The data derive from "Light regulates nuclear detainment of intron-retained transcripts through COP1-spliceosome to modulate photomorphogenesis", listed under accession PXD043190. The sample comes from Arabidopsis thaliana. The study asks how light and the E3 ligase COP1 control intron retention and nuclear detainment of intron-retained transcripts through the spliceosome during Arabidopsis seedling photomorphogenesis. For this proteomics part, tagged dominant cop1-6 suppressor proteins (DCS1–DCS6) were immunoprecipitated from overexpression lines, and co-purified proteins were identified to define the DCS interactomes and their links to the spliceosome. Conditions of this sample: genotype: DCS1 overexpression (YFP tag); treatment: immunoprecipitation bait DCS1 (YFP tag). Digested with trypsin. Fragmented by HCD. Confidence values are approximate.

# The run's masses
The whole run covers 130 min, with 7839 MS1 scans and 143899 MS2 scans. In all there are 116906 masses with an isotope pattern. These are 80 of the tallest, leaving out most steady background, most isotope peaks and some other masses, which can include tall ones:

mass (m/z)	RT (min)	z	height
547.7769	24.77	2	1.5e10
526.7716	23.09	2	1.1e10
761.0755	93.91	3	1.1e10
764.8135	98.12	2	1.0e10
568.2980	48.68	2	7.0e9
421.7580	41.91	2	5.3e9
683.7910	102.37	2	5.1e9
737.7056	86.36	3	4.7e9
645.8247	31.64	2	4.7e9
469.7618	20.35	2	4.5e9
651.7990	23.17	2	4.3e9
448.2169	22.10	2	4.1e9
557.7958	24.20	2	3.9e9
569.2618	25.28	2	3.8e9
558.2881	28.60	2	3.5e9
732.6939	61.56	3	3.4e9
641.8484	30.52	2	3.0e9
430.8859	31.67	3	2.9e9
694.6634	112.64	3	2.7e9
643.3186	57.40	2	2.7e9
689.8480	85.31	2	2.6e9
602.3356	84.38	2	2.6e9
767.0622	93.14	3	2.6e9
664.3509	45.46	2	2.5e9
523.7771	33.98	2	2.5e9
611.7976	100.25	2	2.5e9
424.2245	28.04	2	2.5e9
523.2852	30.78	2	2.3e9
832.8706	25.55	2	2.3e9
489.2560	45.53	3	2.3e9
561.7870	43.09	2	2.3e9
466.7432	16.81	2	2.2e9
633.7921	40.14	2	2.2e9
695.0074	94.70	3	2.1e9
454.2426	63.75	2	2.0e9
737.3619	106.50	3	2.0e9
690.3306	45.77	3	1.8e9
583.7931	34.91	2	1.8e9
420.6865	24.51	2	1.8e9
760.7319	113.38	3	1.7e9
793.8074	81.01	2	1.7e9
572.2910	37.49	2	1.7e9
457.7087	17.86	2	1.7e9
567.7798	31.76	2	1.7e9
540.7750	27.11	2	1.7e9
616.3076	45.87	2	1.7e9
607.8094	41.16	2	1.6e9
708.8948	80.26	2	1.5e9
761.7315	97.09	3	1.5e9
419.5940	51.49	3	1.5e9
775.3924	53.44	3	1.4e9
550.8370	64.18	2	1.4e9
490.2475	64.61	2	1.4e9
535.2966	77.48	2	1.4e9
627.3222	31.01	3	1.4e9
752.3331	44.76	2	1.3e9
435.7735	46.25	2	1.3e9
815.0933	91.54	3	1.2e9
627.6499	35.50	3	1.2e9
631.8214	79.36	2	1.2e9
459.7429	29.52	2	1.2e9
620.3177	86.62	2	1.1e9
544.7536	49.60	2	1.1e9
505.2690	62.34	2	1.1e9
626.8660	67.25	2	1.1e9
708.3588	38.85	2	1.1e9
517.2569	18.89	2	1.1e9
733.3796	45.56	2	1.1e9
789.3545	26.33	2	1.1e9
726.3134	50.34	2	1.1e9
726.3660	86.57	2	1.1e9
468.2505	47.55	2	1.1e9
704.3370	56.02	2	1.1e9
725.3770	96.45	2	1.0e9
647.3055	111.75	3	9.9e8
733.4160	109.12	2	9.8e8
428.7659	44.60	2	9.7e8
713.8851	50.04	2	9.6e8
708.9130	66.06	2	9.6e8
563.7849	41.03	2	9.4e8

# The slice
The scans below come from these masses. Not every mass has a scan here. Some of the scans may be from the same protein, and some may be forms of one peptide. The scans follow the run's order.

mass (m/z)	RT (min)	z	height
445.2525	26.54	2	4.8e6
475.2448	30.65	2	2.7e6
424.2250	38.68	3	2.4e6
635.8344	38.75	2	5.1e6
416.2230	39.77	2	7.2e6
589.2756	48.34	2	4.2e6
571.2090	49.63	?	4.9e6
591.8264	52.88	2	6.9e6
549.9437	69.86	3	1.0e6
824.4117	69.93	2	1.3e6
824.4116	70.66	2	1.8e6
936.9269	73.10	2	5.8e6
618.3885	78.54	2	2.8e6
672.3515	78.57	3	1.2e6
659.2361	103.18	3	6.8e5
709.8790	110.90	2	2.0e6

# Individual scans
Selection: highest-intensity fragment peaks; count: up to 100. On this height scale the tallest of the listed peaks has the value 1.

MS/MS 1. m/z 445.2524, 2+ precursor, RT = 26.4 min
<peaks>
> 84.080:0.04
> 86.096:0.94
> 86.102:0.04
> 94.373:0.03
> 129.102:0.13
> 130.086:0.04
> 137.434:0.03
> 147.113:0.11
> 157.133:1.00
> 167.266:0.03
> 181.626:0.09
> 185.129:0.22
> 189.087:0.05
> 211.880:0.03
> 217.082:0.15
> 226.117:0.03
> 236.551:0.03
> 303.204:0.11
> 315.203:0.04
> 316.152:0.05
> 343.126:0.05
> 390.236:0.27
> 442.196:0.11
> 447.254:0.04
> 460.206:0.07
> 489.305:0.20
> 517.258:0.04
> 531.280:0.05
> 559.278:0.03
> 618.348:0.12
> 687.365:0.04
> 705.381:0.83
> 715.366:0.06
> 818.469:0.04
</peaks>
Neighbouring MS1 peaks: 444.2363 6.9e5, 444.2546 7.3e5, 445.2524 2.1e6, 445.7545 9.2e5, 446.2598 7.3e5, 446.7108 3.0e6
Peptide: ALSEVSGVK
Confidence: 99%
Other contenders: none
From: NADH dehydrogenase [ubiquinone] iron-sulfur protein 1, mitochondrial (EMB1467, Q9FGI6)
Assignments: 84.080 [immonium K-NH3]; 86.096 [immonium L/I]; 129.102 [y1-H2O]; 130.086 [y1-NH3]; 147.113 [y1]; 157.133 [a2]; 185.129 [b2]; 189.087 [int(SE-CO)]; 217.082 [int(SE)]; 303.204 [y3]; 316.152 [int(SEV)]; 390.236 [y4]; 489.305 [y5]; 618.348 [y6]; 687.365 [y7-H2O]; 705.381 [y7]; 818.469 [y8]

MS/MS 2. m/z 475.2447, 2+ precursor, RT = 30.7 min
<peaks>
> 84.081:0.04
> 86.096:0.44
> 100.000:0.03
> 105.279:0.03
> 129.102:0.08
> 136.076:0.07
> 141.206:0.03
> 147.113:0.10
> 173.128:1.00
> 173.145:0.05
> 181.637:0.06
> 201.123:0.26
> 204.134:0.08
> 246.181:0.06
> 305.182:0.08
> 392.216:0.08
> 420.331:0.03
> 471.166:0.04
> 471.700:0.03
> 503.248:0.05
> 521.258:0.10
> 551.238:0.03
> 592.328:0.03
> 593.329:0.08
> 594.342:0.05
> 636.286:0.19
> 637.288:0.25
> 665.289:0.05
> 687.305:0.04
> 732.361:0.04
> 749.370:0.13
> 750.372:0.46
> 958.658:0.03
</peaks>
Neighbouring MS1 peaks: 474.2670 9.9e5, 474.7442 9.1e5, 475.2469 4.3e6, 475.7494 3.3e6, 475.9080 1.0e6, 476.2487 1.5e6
Peptide: SLIDESTGK
Confidence: 99%
Other contenders: none
From: Subtilisin-like protease SBT1.6 (SBT1.6, O49607)
Assignments: 84.081 [immonium K-NH3]; 86.096 [immonium L/I]; 129.102 [y1-H2O]; 147.113 [y1]; 173.128 [a2]; 201.123 [b2]; 204.134 [y2]; 305.182 [y3]; 392.216 [y4]; 503.248 [y5-H2O]; 521.258 [y5]; 636.286 [y6]; 749.370 [y7]

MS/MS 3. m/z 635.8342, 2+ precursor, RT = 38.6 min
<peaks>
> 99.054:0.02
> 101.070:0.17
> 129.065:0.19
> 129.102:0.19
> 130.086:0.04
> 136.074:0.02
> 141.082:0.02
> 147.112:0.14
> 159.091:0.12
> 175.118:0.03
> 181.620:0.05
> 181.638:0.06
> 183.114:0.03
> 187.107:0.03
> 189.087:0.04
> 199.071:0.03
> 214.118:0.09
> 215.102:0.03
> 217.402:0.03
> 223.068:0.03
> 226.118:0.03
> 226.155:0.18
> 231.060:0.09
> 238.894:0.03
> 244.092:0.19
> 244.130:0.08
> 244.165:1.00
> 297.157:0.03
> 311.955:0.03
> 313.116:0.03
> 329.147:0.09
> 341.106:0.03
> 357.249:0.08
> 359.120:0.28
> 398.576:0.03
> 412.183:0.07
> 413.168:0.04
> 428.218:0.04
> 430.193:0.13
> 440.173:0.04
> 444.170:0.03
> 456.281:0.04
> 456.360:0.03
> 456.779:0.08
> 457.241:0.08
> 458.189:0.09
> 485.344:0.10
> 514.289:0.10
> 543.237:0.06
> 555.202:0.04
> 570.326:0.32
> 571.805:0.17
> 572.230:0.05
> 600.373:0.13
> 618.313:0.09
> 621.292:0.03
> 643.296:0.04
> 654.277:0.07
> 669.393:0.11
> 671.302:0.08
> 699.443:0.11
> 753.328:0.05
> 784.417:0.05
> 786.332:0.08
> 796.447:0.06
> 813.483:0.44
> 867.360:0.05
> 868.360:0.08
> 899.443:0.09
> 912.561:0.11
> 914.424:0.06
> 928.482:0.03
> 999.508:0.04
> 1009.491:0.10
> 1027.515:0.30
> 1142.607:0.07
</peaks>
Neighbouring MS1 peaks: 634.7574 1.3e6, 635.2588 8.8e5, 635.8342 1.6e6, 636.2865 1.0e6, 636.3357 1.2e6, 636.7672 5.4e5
Peptide: GADDVNVDKIPK
Confidence: 99%
Other contenders: none
From: NADH dehydrogenase [ubiquinone] iron-sulfur protein 1, mitochondrial (EMB1467, Q9FGI6)
Assignments: 101.070 [a2]; 129.065 [b2]; 129.102 [y1-H2O]; 130.086 [y1-NH3]; 147.112 [y1]; 187.107 [int(DV-CO)]; 214.118 [int(VN)]; 215.102 [int(DV)]; 226.155 [y2-H2O]; 231.060 [int(DD)]; 244.092 [b3]; 244.130 [int(DK)]; 244.165 [y2]; 329.147 [int(DVN)]; 341.106 [b4-H2O]; 357.249 [y3]; 359.120 [b4]; 430.193 [a5]; 440.173 [b5-H2O]; 444.170 [int(DDVN)]; 456.281 [int(VDKI)]; 456.779 [y8²⁺]; 457.241 [int(NVDK)]; 458.189 [b5]; 485.344 [y4]; 514.289 [y9²⁺]; 555.202 [b6-NH3]; 571.805 [y10²⁺]; 572.230 [b6]; 600.373 [y5]; 654.277 [b7-NH3]; 671.302 [b7]; 699.443 [y6]; 786.332 [b8]; 796.447 [y7-NH3]; 813.483 [y7]; 912.561 [y8]; 914.424 [b9]; 999.508 [a10]; 1009.491 [b10-H2O]; 1027.515 [b10]; 1142.607 [y10]

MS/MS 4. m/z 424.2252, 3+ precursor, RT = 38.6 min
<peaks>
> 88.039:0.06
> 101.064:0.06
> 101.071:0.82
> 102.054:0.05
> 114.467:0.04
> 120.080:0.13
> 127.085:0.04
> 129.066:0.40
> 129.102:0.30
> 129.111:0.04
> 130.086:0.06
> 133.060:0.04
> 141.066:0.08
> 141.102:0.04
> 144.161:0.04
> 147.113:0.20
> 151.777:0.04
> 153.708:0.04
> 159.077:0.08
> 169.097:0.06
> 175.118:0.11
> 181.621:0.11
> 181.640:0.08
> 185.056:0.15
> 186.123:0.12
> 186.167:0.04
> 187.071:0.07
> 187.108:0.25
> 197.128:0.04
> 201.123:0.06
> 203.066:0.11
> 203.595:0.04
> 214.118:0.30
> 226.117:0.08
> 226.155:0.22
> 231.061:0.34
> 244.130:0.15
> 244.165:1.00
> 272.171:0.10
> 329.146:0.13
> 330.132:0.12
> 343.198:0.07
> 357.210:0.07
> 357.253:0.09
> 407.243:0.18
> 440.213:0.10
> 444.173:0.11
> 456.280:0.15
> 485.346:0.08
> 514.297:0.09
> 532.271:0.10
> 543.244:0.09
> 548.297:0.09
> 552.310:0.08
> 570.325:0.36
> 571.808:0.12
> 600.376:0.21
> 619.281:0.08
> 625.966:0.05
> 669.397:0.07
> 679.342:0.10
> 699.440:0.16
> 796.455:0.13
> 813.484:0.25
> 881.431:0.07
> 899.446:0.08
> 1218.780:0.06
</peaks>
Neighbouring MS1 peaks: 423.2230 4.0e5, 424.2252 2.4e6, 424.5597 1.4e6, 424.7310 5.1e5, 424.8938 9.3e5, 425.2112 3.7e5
The same neutral mass as scan 3, in a different charge state and at about the same time. The peaks in common include scan 3's y2, y3, y4, y5, y6, y7, y9²⁺ and y10²⁺.
Peptide: GADDVNVDKIPK
Confidence: 99%
Other contenders: none
From: NADH dehydrogenase [ubiquinone] iron-sulfur protein 1, mitochondrial (EMB1467, Q9FGI6)
Assignments: 88.039 [immonium D]; 101.071 [a2]; 129.066 [b2]; 129.102 [y1-H2O]; 130.086 [y1-NH3]; 147.113 [y1]; 159.077 [int(AD-CO)]; 186.123 [int(VN-CO)]; 187.071 [int(AD)]; 203.066 [int(DD-CO)]; 214.118 [int(VN)]; 226.155 [y2-H2O]; 231.061 [int(DD)]; 244.130 [int(DK)]; 244.165 [y2]; 329.146 [int(DVN)]; 330.132 [int(DDV)]; 343.198 [y9³⁺]; 357.253 [y3]; 407.243 [y7²⁺]; 444.173 [int(DDVN)]; 456.280 [int(VDKI)]; 485.346 [y4]; 514.297 [y9²⁺]; 571.808 [y10²⁺]; 600.376 [y5]; 699.440 [y6]; 796.455 [y7-NH3]; 813.484 [y7]

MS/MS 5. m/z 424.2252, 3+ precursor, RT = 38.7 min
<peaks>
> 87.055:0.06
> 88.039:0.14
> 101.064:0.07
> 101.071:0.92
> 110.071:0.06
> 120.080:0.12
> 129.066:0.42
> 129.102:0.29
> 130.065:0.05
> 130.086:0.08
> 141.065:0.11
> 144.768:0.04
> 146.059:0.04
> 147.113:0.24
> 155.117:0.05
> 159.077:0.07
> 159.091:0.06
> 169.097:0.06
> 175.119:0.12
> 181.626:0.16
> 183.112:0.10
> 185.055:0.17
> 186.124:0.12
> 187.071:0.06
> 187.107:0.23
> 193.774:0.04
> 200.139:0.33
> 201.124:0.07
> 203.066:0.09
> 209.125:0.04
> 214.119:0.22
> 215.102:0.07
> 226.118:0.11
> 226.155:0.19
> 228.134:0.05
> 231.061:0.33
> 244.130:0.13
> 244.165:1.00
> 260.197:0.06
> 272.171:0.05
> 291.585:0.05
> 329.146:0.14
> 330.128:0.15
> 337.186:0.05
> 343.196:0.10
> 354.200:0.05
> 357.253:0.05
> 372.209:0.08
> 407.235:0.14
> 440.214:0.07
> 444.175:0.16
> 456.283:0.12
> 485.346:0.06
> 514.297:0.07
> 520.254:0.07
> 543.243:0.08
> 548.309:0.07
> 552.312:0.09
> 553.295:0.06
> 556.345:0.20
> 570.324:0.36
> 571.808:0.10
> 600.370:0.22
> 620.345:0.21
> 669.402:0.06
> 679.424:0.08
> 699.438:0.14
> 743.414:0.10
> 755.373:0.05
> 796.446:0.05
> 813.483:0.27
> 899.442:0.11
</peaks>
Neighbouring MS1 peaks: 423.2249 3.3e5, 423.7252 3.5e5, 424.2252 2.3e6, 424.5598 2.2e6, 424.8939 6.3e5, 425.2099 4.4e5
The same precursor as scan 4 and at about the same time. Shared peaks include that scan's y3, y4, y5, y6, y7, y9²⁺, y9³⁺ and y10²⁺.
Peptide: GADDVNVDKIPK
Confidence: 99%
Other contenders: none
From: NADH dehydrogenase [ubiquinone] iron-sulfur protein 1, mitochondrial (EMB1467, Q9FGI6)
Assignments: 87.055 [immonium N]; 88.039 [immonium D]; 101.071 [a2]; 129.066 [b2]; 129.102 [y1-H2O]; 130.086 [y1-NH3]; 147.113 [y1]; 226.155 [y2-H2O]; 244.165 [y2]; 329.146 [int(DVN)]; 330.128 [int(DDV)]; 343.196 [y9³⁺]; 357.253 [y3]; 444.175 [int(DDVN)]; 456.283 [int(VDKI)]; 485.346 [y4]; 514.297 [y9²⁺]; 571.808 [y10²⁺]; 600.370 [y5]; 699.438 [y6]; 796.446 [y7-NH3]; 813.483 [y7]

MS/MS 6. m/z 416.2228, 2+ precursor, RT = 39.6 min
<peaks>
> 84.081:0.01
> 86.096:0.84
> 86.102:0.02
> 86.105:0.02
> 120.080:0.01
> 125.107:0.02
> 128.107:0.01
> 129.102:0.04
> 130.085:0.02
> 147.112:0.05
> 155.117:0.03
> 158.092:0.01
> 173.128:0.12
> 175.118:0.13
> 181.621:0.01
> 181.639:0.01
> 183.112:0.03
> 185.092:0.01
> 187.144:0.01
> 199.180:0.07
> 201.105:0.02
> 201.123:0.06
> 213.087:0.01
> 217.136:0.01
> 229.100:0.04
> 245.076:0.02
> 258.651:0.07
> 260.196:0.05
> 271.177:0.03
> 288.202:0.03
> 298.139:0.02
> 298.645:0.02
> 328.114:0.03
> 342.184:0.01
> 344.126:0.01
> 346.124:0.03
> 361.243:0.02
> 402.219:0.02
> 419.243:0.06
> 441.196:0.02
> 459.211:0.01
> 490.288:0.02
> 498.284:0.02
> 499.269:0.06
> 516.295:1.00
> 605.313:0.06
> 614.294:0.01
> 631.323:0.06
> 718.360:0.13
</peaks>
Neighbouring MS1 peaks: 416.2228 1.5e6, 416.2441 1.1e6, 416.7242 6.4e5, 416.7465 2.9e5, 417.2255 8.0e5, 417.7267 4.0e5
Peptide: LSDPMIR
Confidence: 99%
Other contenders: none
From: NADH dehydrogenase [ubiquinone] iron-sulfur protein 1, mitochondrial (EMB1467, Q9FGI6)
Assignments: 86.096 [immonium L/I]; 158.092 [y1-NH3]; 173.128 [a2]; 175.118 [y1]; 183.112 [b2-H2O]; 185.092 [int(DP-CO)]; 201.105 [int(PM-CO)]; 201.123 [b2]; 213.087 [int(DP)]; 229.100 [int(PM)]; 258.651 [y4²⁺]; 271.177 [y2-NH3]; 288.202 [y2]; 298.139 [b3-H2O]; 342.184 [int(PMI)]; 344.126 [int(DPM)]; 402.219 [y3-NH3]; 419.243 [y3]; 498.284 [y4-H2O]; 499.269 [y4-NH3]; 516.295 [y4]; 614.294 [y5-NH3]; 631.323 [y5]; 718.360 [y6]

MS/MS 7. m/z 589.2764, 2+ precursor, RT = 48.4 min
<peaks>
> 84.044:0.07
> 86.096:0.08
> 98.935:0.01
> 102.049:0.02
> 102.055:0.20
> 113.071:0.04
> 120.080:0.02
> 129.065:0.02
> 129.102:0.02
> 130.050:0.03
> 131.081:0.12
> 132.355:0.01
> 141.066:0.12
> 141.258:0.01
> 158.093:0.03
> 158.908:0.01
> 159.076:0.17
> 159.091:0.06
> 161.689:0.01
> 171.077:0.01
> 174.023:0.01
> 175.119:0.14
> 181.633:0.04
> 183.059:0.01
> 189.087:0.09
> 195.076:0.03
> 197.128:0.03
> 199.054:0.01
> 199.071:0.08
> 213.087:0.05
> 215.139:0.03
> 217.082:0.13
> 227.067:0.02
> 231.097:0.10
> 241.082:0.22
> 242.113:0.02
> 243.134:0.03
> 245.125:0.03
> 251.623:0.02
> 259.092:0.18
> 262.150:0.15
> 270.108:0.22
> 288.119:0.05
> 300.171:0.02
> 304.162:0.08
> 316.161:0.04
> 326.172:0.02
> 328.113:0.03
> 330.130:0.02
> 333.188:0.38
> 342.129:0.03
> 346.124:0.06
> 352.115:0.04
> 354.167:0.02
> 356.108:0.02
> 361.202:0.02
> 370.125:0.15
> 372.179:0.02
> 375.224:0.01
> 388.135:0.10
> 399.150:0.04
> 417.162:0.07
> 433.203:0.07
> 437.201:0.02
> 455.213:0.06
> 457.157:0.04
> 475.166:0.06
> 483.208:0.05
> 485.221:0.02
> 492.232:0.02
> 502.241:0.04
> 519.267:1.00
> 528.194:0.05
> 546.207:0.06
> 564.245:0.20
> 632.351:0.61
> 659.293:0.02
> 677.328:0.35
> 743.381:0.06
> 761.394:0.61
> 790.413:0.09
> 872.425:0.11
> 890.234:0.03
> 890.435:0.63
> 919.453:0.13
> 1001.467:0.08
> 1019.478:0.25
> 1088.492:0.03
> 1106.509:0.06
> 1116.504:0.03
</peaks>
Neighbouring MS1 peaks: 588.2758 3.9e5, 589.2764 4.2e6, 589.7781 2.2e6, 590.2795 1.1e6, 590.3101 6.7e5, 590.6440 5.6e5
Peptide: ASEEEIWASR
Confidence: 99%
Other contenders: none
From: Protein CHAPERONE-LIKE PROTEIN OF POR1, chloroplastic (CPP1, Q9FN50)
Assignments: 84.044 [immonium E-H2O]; 86.096 [immonium L/I]; 102.055 [immonium E]; 131.081 [a2]; 141.066 [b2-H2O]; 158.093 [y1-NH3]; 159.076 [b2]; 159.091 [immonium W]; 175.119 [y1]; 189.087 [int(SE-CO)]; 199.071 [int(SE-H2O)]; 215.139 [int(EI-CO)]; 217.082 [int(SE)]; 231.097 [int(EE-CO)]; 241.082 [int(EE-H2O)]; 243.134 [int(EI)]; 245.125 [y2-NH3]; 259.092 [int(EE)]; 262.150 [y2]; 270.108 [b3-H2O]; 288.119 [b3]; 300.171 [int(IW)]; 316.161 [y3-NH3]; 328.113 [int(SEE-H2O)]; 333.188 [y3]; 346.124 [int(SEE)]; 354.167 [int(EEI-H2O)]; 370.125 [int(EEE-H2O)]; 372.179 [int(EEI)]; 388.135 [int(EEE)]; 399.150 [b4-H2O]; 417.162 [b4]; 475.166 [int(SEEE)]; 502.241 [y4-NH3]; 519.267 [y4]; 528.194 [b5-H2O]; 546.207 [b5]; 632.351 [y5]; 659.293 [b6]; 743.381 [y6-H2O]; 761.394 [y6]; 872.425 [y7-H2O]; 890.435 [y7]; 1001.467 [y8-H2O]; 1019.478 [y8]; 1088.492 [y9-H2O]; 1106.509 [y9]

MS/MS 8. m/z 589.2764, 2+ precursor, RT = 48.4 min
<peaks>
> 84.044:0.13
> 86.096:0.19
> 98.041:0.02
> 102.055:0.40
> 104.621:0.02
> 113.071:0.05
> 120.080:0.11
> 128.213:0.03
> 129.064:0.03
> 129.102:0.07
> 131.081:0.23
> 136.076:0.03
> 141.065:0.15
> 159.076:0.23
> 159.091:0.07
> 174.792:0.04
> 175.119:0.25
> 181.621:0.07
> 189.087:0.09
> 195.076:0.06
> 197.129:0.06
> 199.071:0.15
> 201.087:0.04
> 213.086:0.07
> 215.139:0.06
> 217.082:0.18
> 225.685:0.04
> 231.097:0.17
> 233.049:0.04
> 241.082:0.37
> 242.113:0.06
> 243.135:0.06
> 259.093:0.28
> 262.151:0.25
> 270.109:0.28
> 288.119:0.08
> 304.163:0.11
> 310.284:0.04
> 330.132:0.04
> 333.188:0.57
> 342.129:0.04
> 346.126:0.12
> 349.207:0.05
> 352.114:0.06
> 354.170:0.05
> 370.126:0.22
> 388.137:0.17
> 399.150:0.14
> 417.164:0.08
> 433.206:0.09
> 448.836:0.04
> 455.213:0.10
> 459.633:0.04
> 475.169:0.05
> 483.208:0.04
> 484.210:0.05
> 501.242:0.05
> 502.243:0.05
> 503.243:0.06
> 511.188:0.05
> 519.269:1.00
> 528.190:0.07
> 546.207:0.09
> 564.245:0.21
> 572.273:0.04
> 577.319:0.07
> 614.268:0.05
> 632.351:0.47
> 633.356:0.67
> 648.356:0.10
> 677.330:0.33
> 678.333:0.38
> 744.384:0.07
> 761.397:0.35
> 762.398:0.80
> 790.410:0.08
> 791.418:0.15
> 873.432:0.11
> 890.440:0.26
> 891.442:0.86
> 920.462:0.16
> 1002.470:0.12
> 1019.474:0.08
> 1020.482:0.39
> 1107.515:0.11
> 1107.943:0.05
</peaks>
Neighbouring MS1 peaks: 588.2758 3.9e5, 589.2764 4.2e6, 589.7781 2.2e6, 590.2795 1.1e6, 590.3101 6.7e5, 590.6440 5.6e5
Same precursor as scan 7 and at about the same time. The peaks in common include scan 7's y1, y2, y3, y4, y5, y6, y7 and y8.
Peptide: ASEEEIWASR
Confidence: 99%
Other contenders: none
From: Protein CHAPERONE-LIKE PROTEIN OF POR1, chloroplastic (CPP1, Q9FN50)
Assignments: 84.044 [immonium E-H2O]; 86.096 [immonium L/I]; 102.055 [immonium E]; 131.081 [a2]; 141.065 [b2-H2O]; 159.076 [b2]; 159.091 [immonium W]; 175.119 [y1]; 262.151 [y2]; 270.109 [b3-H2O]; 288.119 [b3]; 333.188 [y3]; 346.126 [int(SEE)]; 370.126 [int(EEE-H2O)]; 388.137 [int(EEE)]; 399.150 [b4-H2O]; 417.164 [b4]; 475.169 [int(SEEE)]; 501.242 [y8-H2O²⁺]; 502.243 [y4-NH3]; 519.269 [y4]; 528.190 [b5-H2O]; 546.207 [b5]; 632.351 [y5]; 761.397 [y6]; 890.440 [y7]; 1019.474 [y8]

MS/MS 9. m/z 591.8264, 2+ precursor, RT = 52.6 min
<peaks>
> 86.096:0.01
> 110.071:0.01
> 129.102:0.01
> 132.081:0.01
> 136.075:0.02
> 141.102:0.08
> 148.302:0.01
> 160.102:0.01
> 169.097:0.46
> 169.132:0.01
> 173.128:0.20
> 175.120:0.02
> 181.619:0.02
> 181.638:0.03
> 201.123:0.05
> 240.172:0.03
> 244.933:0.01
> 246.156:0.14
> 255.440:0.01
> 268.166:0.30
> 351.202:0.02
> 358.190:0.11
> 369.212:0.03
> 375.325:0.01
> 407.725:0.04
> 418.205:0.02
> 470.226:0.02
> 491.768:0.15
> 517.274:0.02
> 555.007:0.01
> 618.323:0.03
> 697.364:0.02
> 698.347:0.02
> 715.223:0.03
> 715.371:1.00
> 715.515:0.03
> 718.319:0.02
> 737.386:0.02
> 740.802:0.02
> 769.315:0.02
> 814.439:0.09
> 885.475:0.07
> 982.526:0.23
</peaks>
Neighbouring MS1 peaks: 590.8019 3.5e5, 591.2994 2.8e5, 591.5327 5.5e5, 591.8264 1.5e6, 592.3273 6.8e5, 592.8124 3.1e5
Peptide: TVPAVPTVGDAR
Confidence: 99%
Other contenders: none
From: NADH dehydrogenase [ubiquinone] iron-sulfur protein 1, mitochondrial (EMB1467, Q9FGI6)
Assignments: 141.102 [int(PA-CO)]; 169.097 [int(PA)]; 173.128 [a2]; 175.120 [y1]; 201.123 [b2]; 246.156 [y2]; 268.166 [int(VPA)]; 351.202 [b4-H2O]; 358.190 [y7²⁺]; 369.212 [b4]; 407.725 [y8²⁺]; 418.205 [y4]; 470.226 [int(PTVGD)]; 491.768 [y10²⁺]; 517.274 [y5]; 618.323 [y6]; 697.364 [y7-H2O]; 698.347 [y7-NH3]; 715.371 [y7]; 814.439 [y8]; 885.475 [y9]; 982.526 [y10]

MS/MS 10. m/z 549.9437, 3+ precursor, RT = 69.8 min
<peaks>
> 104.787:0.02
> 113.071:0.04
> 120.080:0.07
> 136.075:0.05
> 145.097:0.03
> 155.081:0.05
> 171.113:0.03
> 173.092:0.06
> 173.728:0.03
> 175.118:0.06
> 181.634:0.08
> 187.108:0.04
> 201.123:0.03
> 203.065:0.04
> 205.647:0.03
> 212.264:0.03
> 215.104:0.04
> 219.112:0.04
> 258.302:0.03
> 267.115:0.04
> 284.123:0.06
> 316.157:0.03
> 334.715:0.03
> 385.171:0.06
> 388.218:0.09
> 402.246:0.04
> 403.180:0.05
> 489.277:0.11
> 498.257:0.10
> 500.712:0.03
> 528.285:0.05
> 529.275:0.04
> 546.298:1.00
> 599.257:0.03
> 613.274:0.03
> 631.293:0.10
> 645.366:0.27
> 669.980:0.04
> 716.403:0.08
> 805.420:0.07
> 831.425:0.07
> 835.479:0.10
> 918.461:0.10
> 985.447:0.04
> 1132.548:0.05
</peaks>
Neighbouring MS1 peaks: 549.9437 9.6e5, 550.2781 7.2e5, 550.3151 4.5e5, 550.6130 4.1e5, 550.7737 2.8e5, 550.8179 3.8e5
Peptide: ATETIDVSDAVGSNIR
Confidence: 99%
Other contenders: none
From: NADH dehydrogenase [ubiquinone] iron-sulfur protein 1, mitochondrial (EMB1467, Q9FGI6)
Assignments: 145.097 [a2]; 155.081 [b2-H2O]; 171.113 [int(AV)]; 173.092 [b2]; 175.118 [y1]; 187.108 [int(VS)]; 203.065 [int(SD)]; 215.104 [int(DV)]; 284.123 [b3-H2O]; 385.171 [b4-H2O]; 402.246 [y3]; 403.180 [b4]; 489.277 [y4]; 498.257 [b5-H2O]; 528.285 [y5-H2O]; 529.275 [y5-NH3]; 546.298 [y5]; 631.293 [b6]; 645.366 [y6]; 716.403 [y7]; 831.425 [y8]; 918.461 [y9]; 985.447 [b10-H2O]; 1132.548 [y11]

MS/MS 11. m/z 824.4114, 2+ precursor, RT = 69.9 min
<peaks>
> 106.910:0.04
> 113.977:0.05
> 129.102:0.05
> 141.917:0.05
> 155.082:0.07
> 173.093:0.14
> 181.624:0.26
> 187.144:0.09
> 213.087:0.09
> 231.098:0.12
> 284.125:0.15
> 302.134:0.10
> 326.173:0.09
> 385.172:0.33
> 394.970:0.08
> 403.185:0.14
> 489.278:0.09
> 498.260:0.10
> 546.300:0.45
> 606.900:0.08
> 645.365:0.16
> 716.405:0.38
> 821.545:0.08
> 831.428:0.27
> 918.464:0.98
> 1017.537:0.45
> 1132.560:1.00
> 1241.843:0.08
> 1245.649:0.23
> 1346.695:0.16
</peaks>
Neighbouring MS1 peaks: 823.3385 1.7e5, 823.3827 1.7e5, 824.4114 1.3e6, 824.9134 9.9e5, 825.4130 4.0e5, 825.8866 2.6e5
The same neutral mass as scan 10, in a different charge state and at about the same time. Recurring here: that scan's b4, y4, y5, y6, y7, y8, y9 and y11.
Peptide: ATETIDVSDAVGSNIR
Confidence: 99%
Other contenders: none
From: NADH dehydrogenase [ubiquinone] iron-sulfur protein 1, mitochondrial (EMB1467, Q9FGI6)
Assignments: 155.082 [b2-H2O]; 173.093 [b2]; 213.087 [int(TE-H2O)]; 231.098 [int(TE)]; 284.125 [b3-H2O]; 302.134 [b3]; 385.172 [b4-H2O]; 403.185 [b4]; 489.278 [y4]; 498.260 [b5-H2O]; 546.300 [y5]; 645.365 [y6]; 716.405 [y7]; 831.428 [y8]; 918.464 [y9]; 1017.537 [y10]; 1132.560 [y11]; 1245.649 [y12]; 1346.695 [y13]

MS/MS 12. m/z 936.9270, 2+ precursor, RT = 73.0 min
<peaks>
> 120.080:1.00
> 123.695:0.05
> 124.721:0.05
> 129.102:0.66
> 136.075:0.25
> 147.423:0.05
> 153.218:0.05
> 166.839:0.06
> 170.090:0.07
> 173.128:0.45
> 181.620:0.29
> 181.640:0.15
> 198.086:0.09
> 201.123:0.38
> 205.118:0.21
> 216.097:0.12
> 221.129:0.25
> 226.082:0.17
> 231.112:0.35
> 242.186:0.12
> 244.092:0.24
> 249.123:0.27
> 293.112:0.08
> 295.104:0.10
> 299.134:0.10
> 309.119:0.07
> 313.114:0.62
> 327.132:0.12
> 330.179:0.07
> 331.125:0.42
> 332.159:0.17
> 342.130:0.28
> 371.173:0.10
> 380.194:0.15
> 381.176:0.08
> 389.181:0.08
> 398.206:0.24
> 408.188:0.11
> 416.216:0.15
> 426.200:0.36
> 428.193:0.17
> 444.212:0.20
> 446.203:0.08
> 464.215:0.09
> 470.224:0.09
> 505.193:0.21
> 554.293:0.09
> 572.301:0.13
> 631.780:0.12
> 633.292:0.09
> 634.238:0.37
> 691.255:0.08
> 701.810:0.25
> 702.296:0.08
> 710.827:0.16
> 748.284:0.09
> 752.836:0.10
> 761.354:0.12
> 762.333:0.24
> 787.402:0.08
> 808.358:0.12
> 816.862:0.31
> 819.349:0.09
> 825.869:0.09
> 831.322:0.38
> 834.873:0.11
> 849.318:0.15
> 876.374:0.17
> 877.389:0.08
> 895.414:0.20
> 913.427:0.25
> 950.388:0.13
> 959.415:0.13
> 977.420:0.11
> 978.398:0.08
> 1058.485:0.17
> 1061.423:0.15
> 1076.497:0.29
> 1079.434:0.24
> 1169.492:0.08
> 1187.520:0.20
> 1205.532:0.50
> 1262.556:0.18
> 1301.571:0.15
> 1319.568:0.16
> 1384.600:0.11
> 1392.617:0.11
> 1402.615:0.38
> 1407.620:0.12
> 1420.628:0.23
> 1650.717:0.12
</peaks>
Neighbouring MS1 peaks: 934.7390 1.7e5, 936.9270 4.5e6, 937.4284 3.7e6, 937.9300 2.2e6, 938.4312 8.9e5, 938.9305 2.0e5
Peptide: ENSLKPEDYEGGTFTVS
Confidence: 99%
Other contenders: none
From: Dihydrolipoyllysine-residue acetyltransferase component 2 of pyruvate dehydrogenase complex, mitochondrial (At3g13930, Q8RWN9) (or a close relative)
Assignments: 120.080 [immonium F]; 136.075 [immonium Y]; 173.128 [int(SL-CO)]; 201.123 [int(SL)]; 205.118 [y2]; 216.097 [a2]; 221.129 [int(TF-CO)]; 226.082 [b2-H2O]; 231.112 [int(TF-H2O)]; 242.186 [int(LK)]; 244.092 [b2]; 249.123 [int(TF)]; 293.112 [int(YE)]; 313.114 [b3-H2O]; 331.125 [b3]; 342.130 [int(PED)]; 416.216 [a4]; 426.200 [b4-H2O]; 444.212 [b4]; 470.224 [int(KPED)]; 505.193 [int(PEDY)]; 572.301 [b5]; 631.780 [b11²⁺]; 634.238 [int(PEDYE)]; 691.255 [int(PEDYEG)]; 701.810 [b13-H2O²⁺]; 702.296 [b13-NH3²⁺]; 710.827 [b13²⁺]; 825.869 [b15-H2O²⁺]; 834.873 [b15²⁺]; 895.414 [b8-H2O]; 913.427 [b8]; 1058.485 [b9-H2O]; 1076.497 [b9]; 1187.520 [b10-H2O]; 1205.532 [b10]; 1262.556 [b11]; 1301.571 [y12]; 1319.568 [b12]; 1402.615 [b13-H2O]; 1420.628 [b13]; 1650.717 [b15-H2O]

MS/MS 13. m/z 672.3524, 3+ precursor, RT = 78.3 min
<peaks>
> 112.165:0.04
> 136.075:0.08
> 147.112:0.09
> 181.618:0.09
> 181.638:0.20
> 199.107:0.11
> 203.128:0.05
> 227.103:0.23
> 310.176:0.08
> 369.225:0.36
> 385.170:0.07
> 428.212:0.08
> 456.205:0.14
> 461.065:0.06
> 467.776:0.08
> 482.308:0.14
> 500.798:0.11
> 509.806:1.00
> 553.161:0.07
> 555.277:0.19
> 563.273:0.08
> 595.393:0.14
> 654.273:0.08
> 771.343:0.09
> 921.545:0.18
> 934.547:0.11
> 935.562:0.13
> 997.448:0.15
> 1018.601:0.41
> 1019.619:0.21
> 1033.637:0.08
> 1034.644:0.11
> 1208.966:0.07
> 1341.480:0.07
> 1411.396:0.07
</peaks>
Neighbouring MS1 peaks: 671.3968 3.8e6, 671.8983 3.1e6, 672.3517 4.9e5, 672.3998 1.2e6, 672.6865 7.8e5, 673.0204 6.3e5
Peptide: PESAAVSEPEPPTQILPPR
Confidence: 99%
Other contenders: none
From: NADH dehydrogenase [ubiquinone] iron-sulfur protein 1, mitochondrial (EMB1467, Q9FGI6)
Assignments: 199.107 [a2]; 227.103 [b2]; 369.225 [y3]; 385.170 [b4]; 428.212 [a5]; 456.205 [b5]; 482.308 [y4]; 500.798 [y9-H2O²⁺]; 509.806 [y9²⁺]; 555.277 [b6]; 595.393 [y5]; 771.343 [b8]; 921.545 [y8]; 997.448 [b10]; 1018.601 [y9]

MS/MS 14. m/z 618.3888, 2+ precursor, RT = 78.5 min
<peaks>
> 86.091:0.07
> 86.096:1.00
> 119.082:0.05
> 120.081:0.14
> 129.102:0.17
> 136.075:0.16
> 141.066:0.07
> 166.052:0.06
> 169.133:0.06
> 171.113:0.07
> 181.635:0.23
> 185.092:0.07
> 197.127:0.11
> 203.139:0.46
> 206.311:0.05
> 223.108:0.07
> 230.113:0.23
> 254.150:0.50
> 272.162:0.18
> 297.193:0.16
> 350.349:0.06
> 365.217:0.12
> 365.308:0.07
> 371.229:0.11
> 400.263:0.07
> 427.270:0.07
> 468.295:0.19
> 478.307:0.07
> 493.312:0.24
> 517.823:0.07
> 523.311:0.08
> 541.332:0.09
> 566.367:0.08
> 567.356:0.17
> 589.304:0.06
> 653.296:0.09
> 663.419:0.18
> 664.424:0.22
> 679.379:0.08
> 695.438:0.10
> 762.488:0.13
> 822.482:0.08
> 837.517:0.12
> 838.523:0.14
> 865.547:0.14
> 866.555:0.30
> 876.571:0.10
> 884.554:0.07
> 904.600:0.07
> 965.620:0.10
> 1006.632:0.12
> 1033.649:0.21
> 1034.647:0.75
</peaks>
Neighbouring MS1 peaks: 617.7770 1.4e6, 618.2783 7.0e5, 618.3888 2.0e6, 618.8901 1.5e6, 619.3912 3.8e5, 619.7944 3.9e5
Peptide: GTIVGIKPAPVIA
Confidence: 99%
Other contenders: none
From: Subtilisin-like protease SBT1.6 (SBT1.6, O49607)
Assignments: 86.096 [immonium L/I]; 141.066 [b2-H2O]; 203.139 [y2]; 254.150 [b3-H2O]; 272.162 [b3]; 297.193 [int(KPA)]; 365.217 [int(PAPV)]; 371.229 [b4]; 541.332 [b6]; 567.356 [y6]; 695.438 [y7]; 837.517 [b9]; 865.547 [y9]; 1033.649 [b11]

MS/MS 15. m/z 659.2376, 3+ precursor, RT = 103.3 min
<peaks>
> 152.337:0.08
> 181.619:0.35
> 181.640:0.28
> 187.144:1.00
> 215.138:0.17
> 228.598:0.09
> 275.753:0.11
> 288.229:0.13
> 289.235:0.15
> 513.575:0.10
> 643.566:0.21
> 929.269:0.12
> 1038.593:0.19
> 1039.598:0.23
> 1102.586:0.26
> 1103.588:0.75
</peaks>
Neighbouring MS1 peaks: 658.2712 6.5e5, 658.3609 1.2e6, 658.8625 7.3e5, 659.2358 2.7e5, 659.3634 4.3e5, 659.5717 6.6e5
Peptide: not identified

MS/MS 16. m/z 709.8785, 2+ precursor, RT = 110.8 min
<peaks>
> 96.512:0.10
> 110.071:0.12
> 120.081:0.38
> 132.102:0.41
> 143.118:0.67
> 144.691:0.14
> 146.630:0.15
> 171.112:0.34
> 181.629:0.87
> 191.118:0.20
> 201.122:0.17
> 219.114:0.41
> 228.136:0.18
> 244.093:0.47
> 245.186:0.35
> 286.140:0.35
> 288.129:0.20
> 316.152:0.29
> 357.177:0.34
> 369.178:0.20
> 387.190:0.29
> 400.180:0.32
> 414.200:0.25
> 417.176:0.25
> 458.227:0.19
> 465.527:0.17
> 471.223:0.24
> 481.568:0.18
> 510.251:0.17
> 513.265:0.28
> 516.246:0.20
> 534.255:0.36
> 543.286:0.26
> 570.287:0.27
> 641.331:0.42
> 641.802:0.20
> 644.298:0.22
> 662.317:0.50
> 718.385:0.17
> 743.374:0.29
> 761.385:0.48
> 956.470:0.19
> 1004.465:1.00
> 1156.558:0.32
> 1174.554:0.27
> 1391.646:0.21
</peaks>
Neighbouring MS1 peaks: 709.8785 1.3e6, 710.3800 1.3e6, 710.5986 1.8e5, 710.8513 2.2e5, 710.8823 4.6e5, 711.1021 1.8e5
Peptide: FASEVAGVQDLGIL
Confidence: 99%
Other contenders: none
From: NADH dehydrogenase [ubiquinone] iron-sulfur protein 1, mitochondrial (EMB1467, Q9FGI6)
Assignments: 120.081 [immonium F]; 132.102 [y1]; 143.118 [int(VA-CO)]; 171.112 [int(VA)]; 191.118 [a2]; 219.114 [b2]; 228.136 [int(VQ)]; 244.093 [int(QD)]; 245.186 [y2]; 286.140 [int(DLG)]; 288.129 [b3-H2O]; 316.152 [int(SEV)]; 357.177 [int(QDL)]; 400.180 [int(GVQD)]; 414.200 [int(QDLG)]; 417.176 [b4-H2O]; 516.246 [b5-H2O]; 534.255 [b5]; 644.298 [b7-H2O]; 662.317 [b7]; 743.374 [b8-H2O]; 761.385 [b8]; 1004.465 [b10]; 1156.558 [b12-H2O]; 1174.554 [b12]

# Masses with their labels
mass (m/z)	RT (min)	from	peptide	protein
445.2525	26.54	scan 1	ALSEVSGVK	EMB1467
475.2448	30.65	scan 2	SLIDESTGK	SBT1.6
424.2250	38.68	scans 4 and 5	GADDVNVDKIPK	EMB1467
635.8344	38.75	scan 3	GADDVNVDKIPK	EMB1467
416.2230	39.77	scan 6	LSDPMIR	EMB1467
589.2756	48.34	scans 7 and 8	ASEEEIWASR	CPP1
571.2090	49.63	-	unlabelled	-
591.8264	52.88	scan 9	TVPAVPTVGDAR	EMB1467
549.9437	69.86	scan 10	ATETIDVSDAVGSNIR	EMB1467
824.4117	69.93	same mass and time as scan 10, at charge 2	ATETIDVSDAVGSNIR	EMB1467
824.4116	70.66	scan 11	ATETIDVSDAVGSNIR	EMB1467
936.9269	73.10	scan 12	ENSLKPEDYEGGTFTVS	At3g13930 (or a close relative)
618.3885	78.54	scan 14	GTIVGIKPAPVIA	SBT1.6
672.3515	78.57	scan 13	PESAAVSEPEPPTQILPPR	EMB1467
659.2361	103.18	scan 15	unlabelled	-
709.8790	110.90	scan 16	FASEVAGVQDLGIL	EMB1467

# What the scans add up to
- Scans 1, 3, 4, 5, 6, 9, 10, 11, 13 and 16: 7 peptides of NADH dehydrogenase [ubiquinone] iron-sulfur protein 1, mitochondrial (EMB1467, Q9FGI6). These scans cover residues 39-57, 227-240, 289-304, 344-350, 585-596, 640-651 and 659-667 of its 748 residues.
- Scans 2 and 14: 2 peptides of Subtilisin-like protease SBT1.6 (SBT1.6, O49607). These scans cover residues 471-483 and 580-588 of its 764 residues.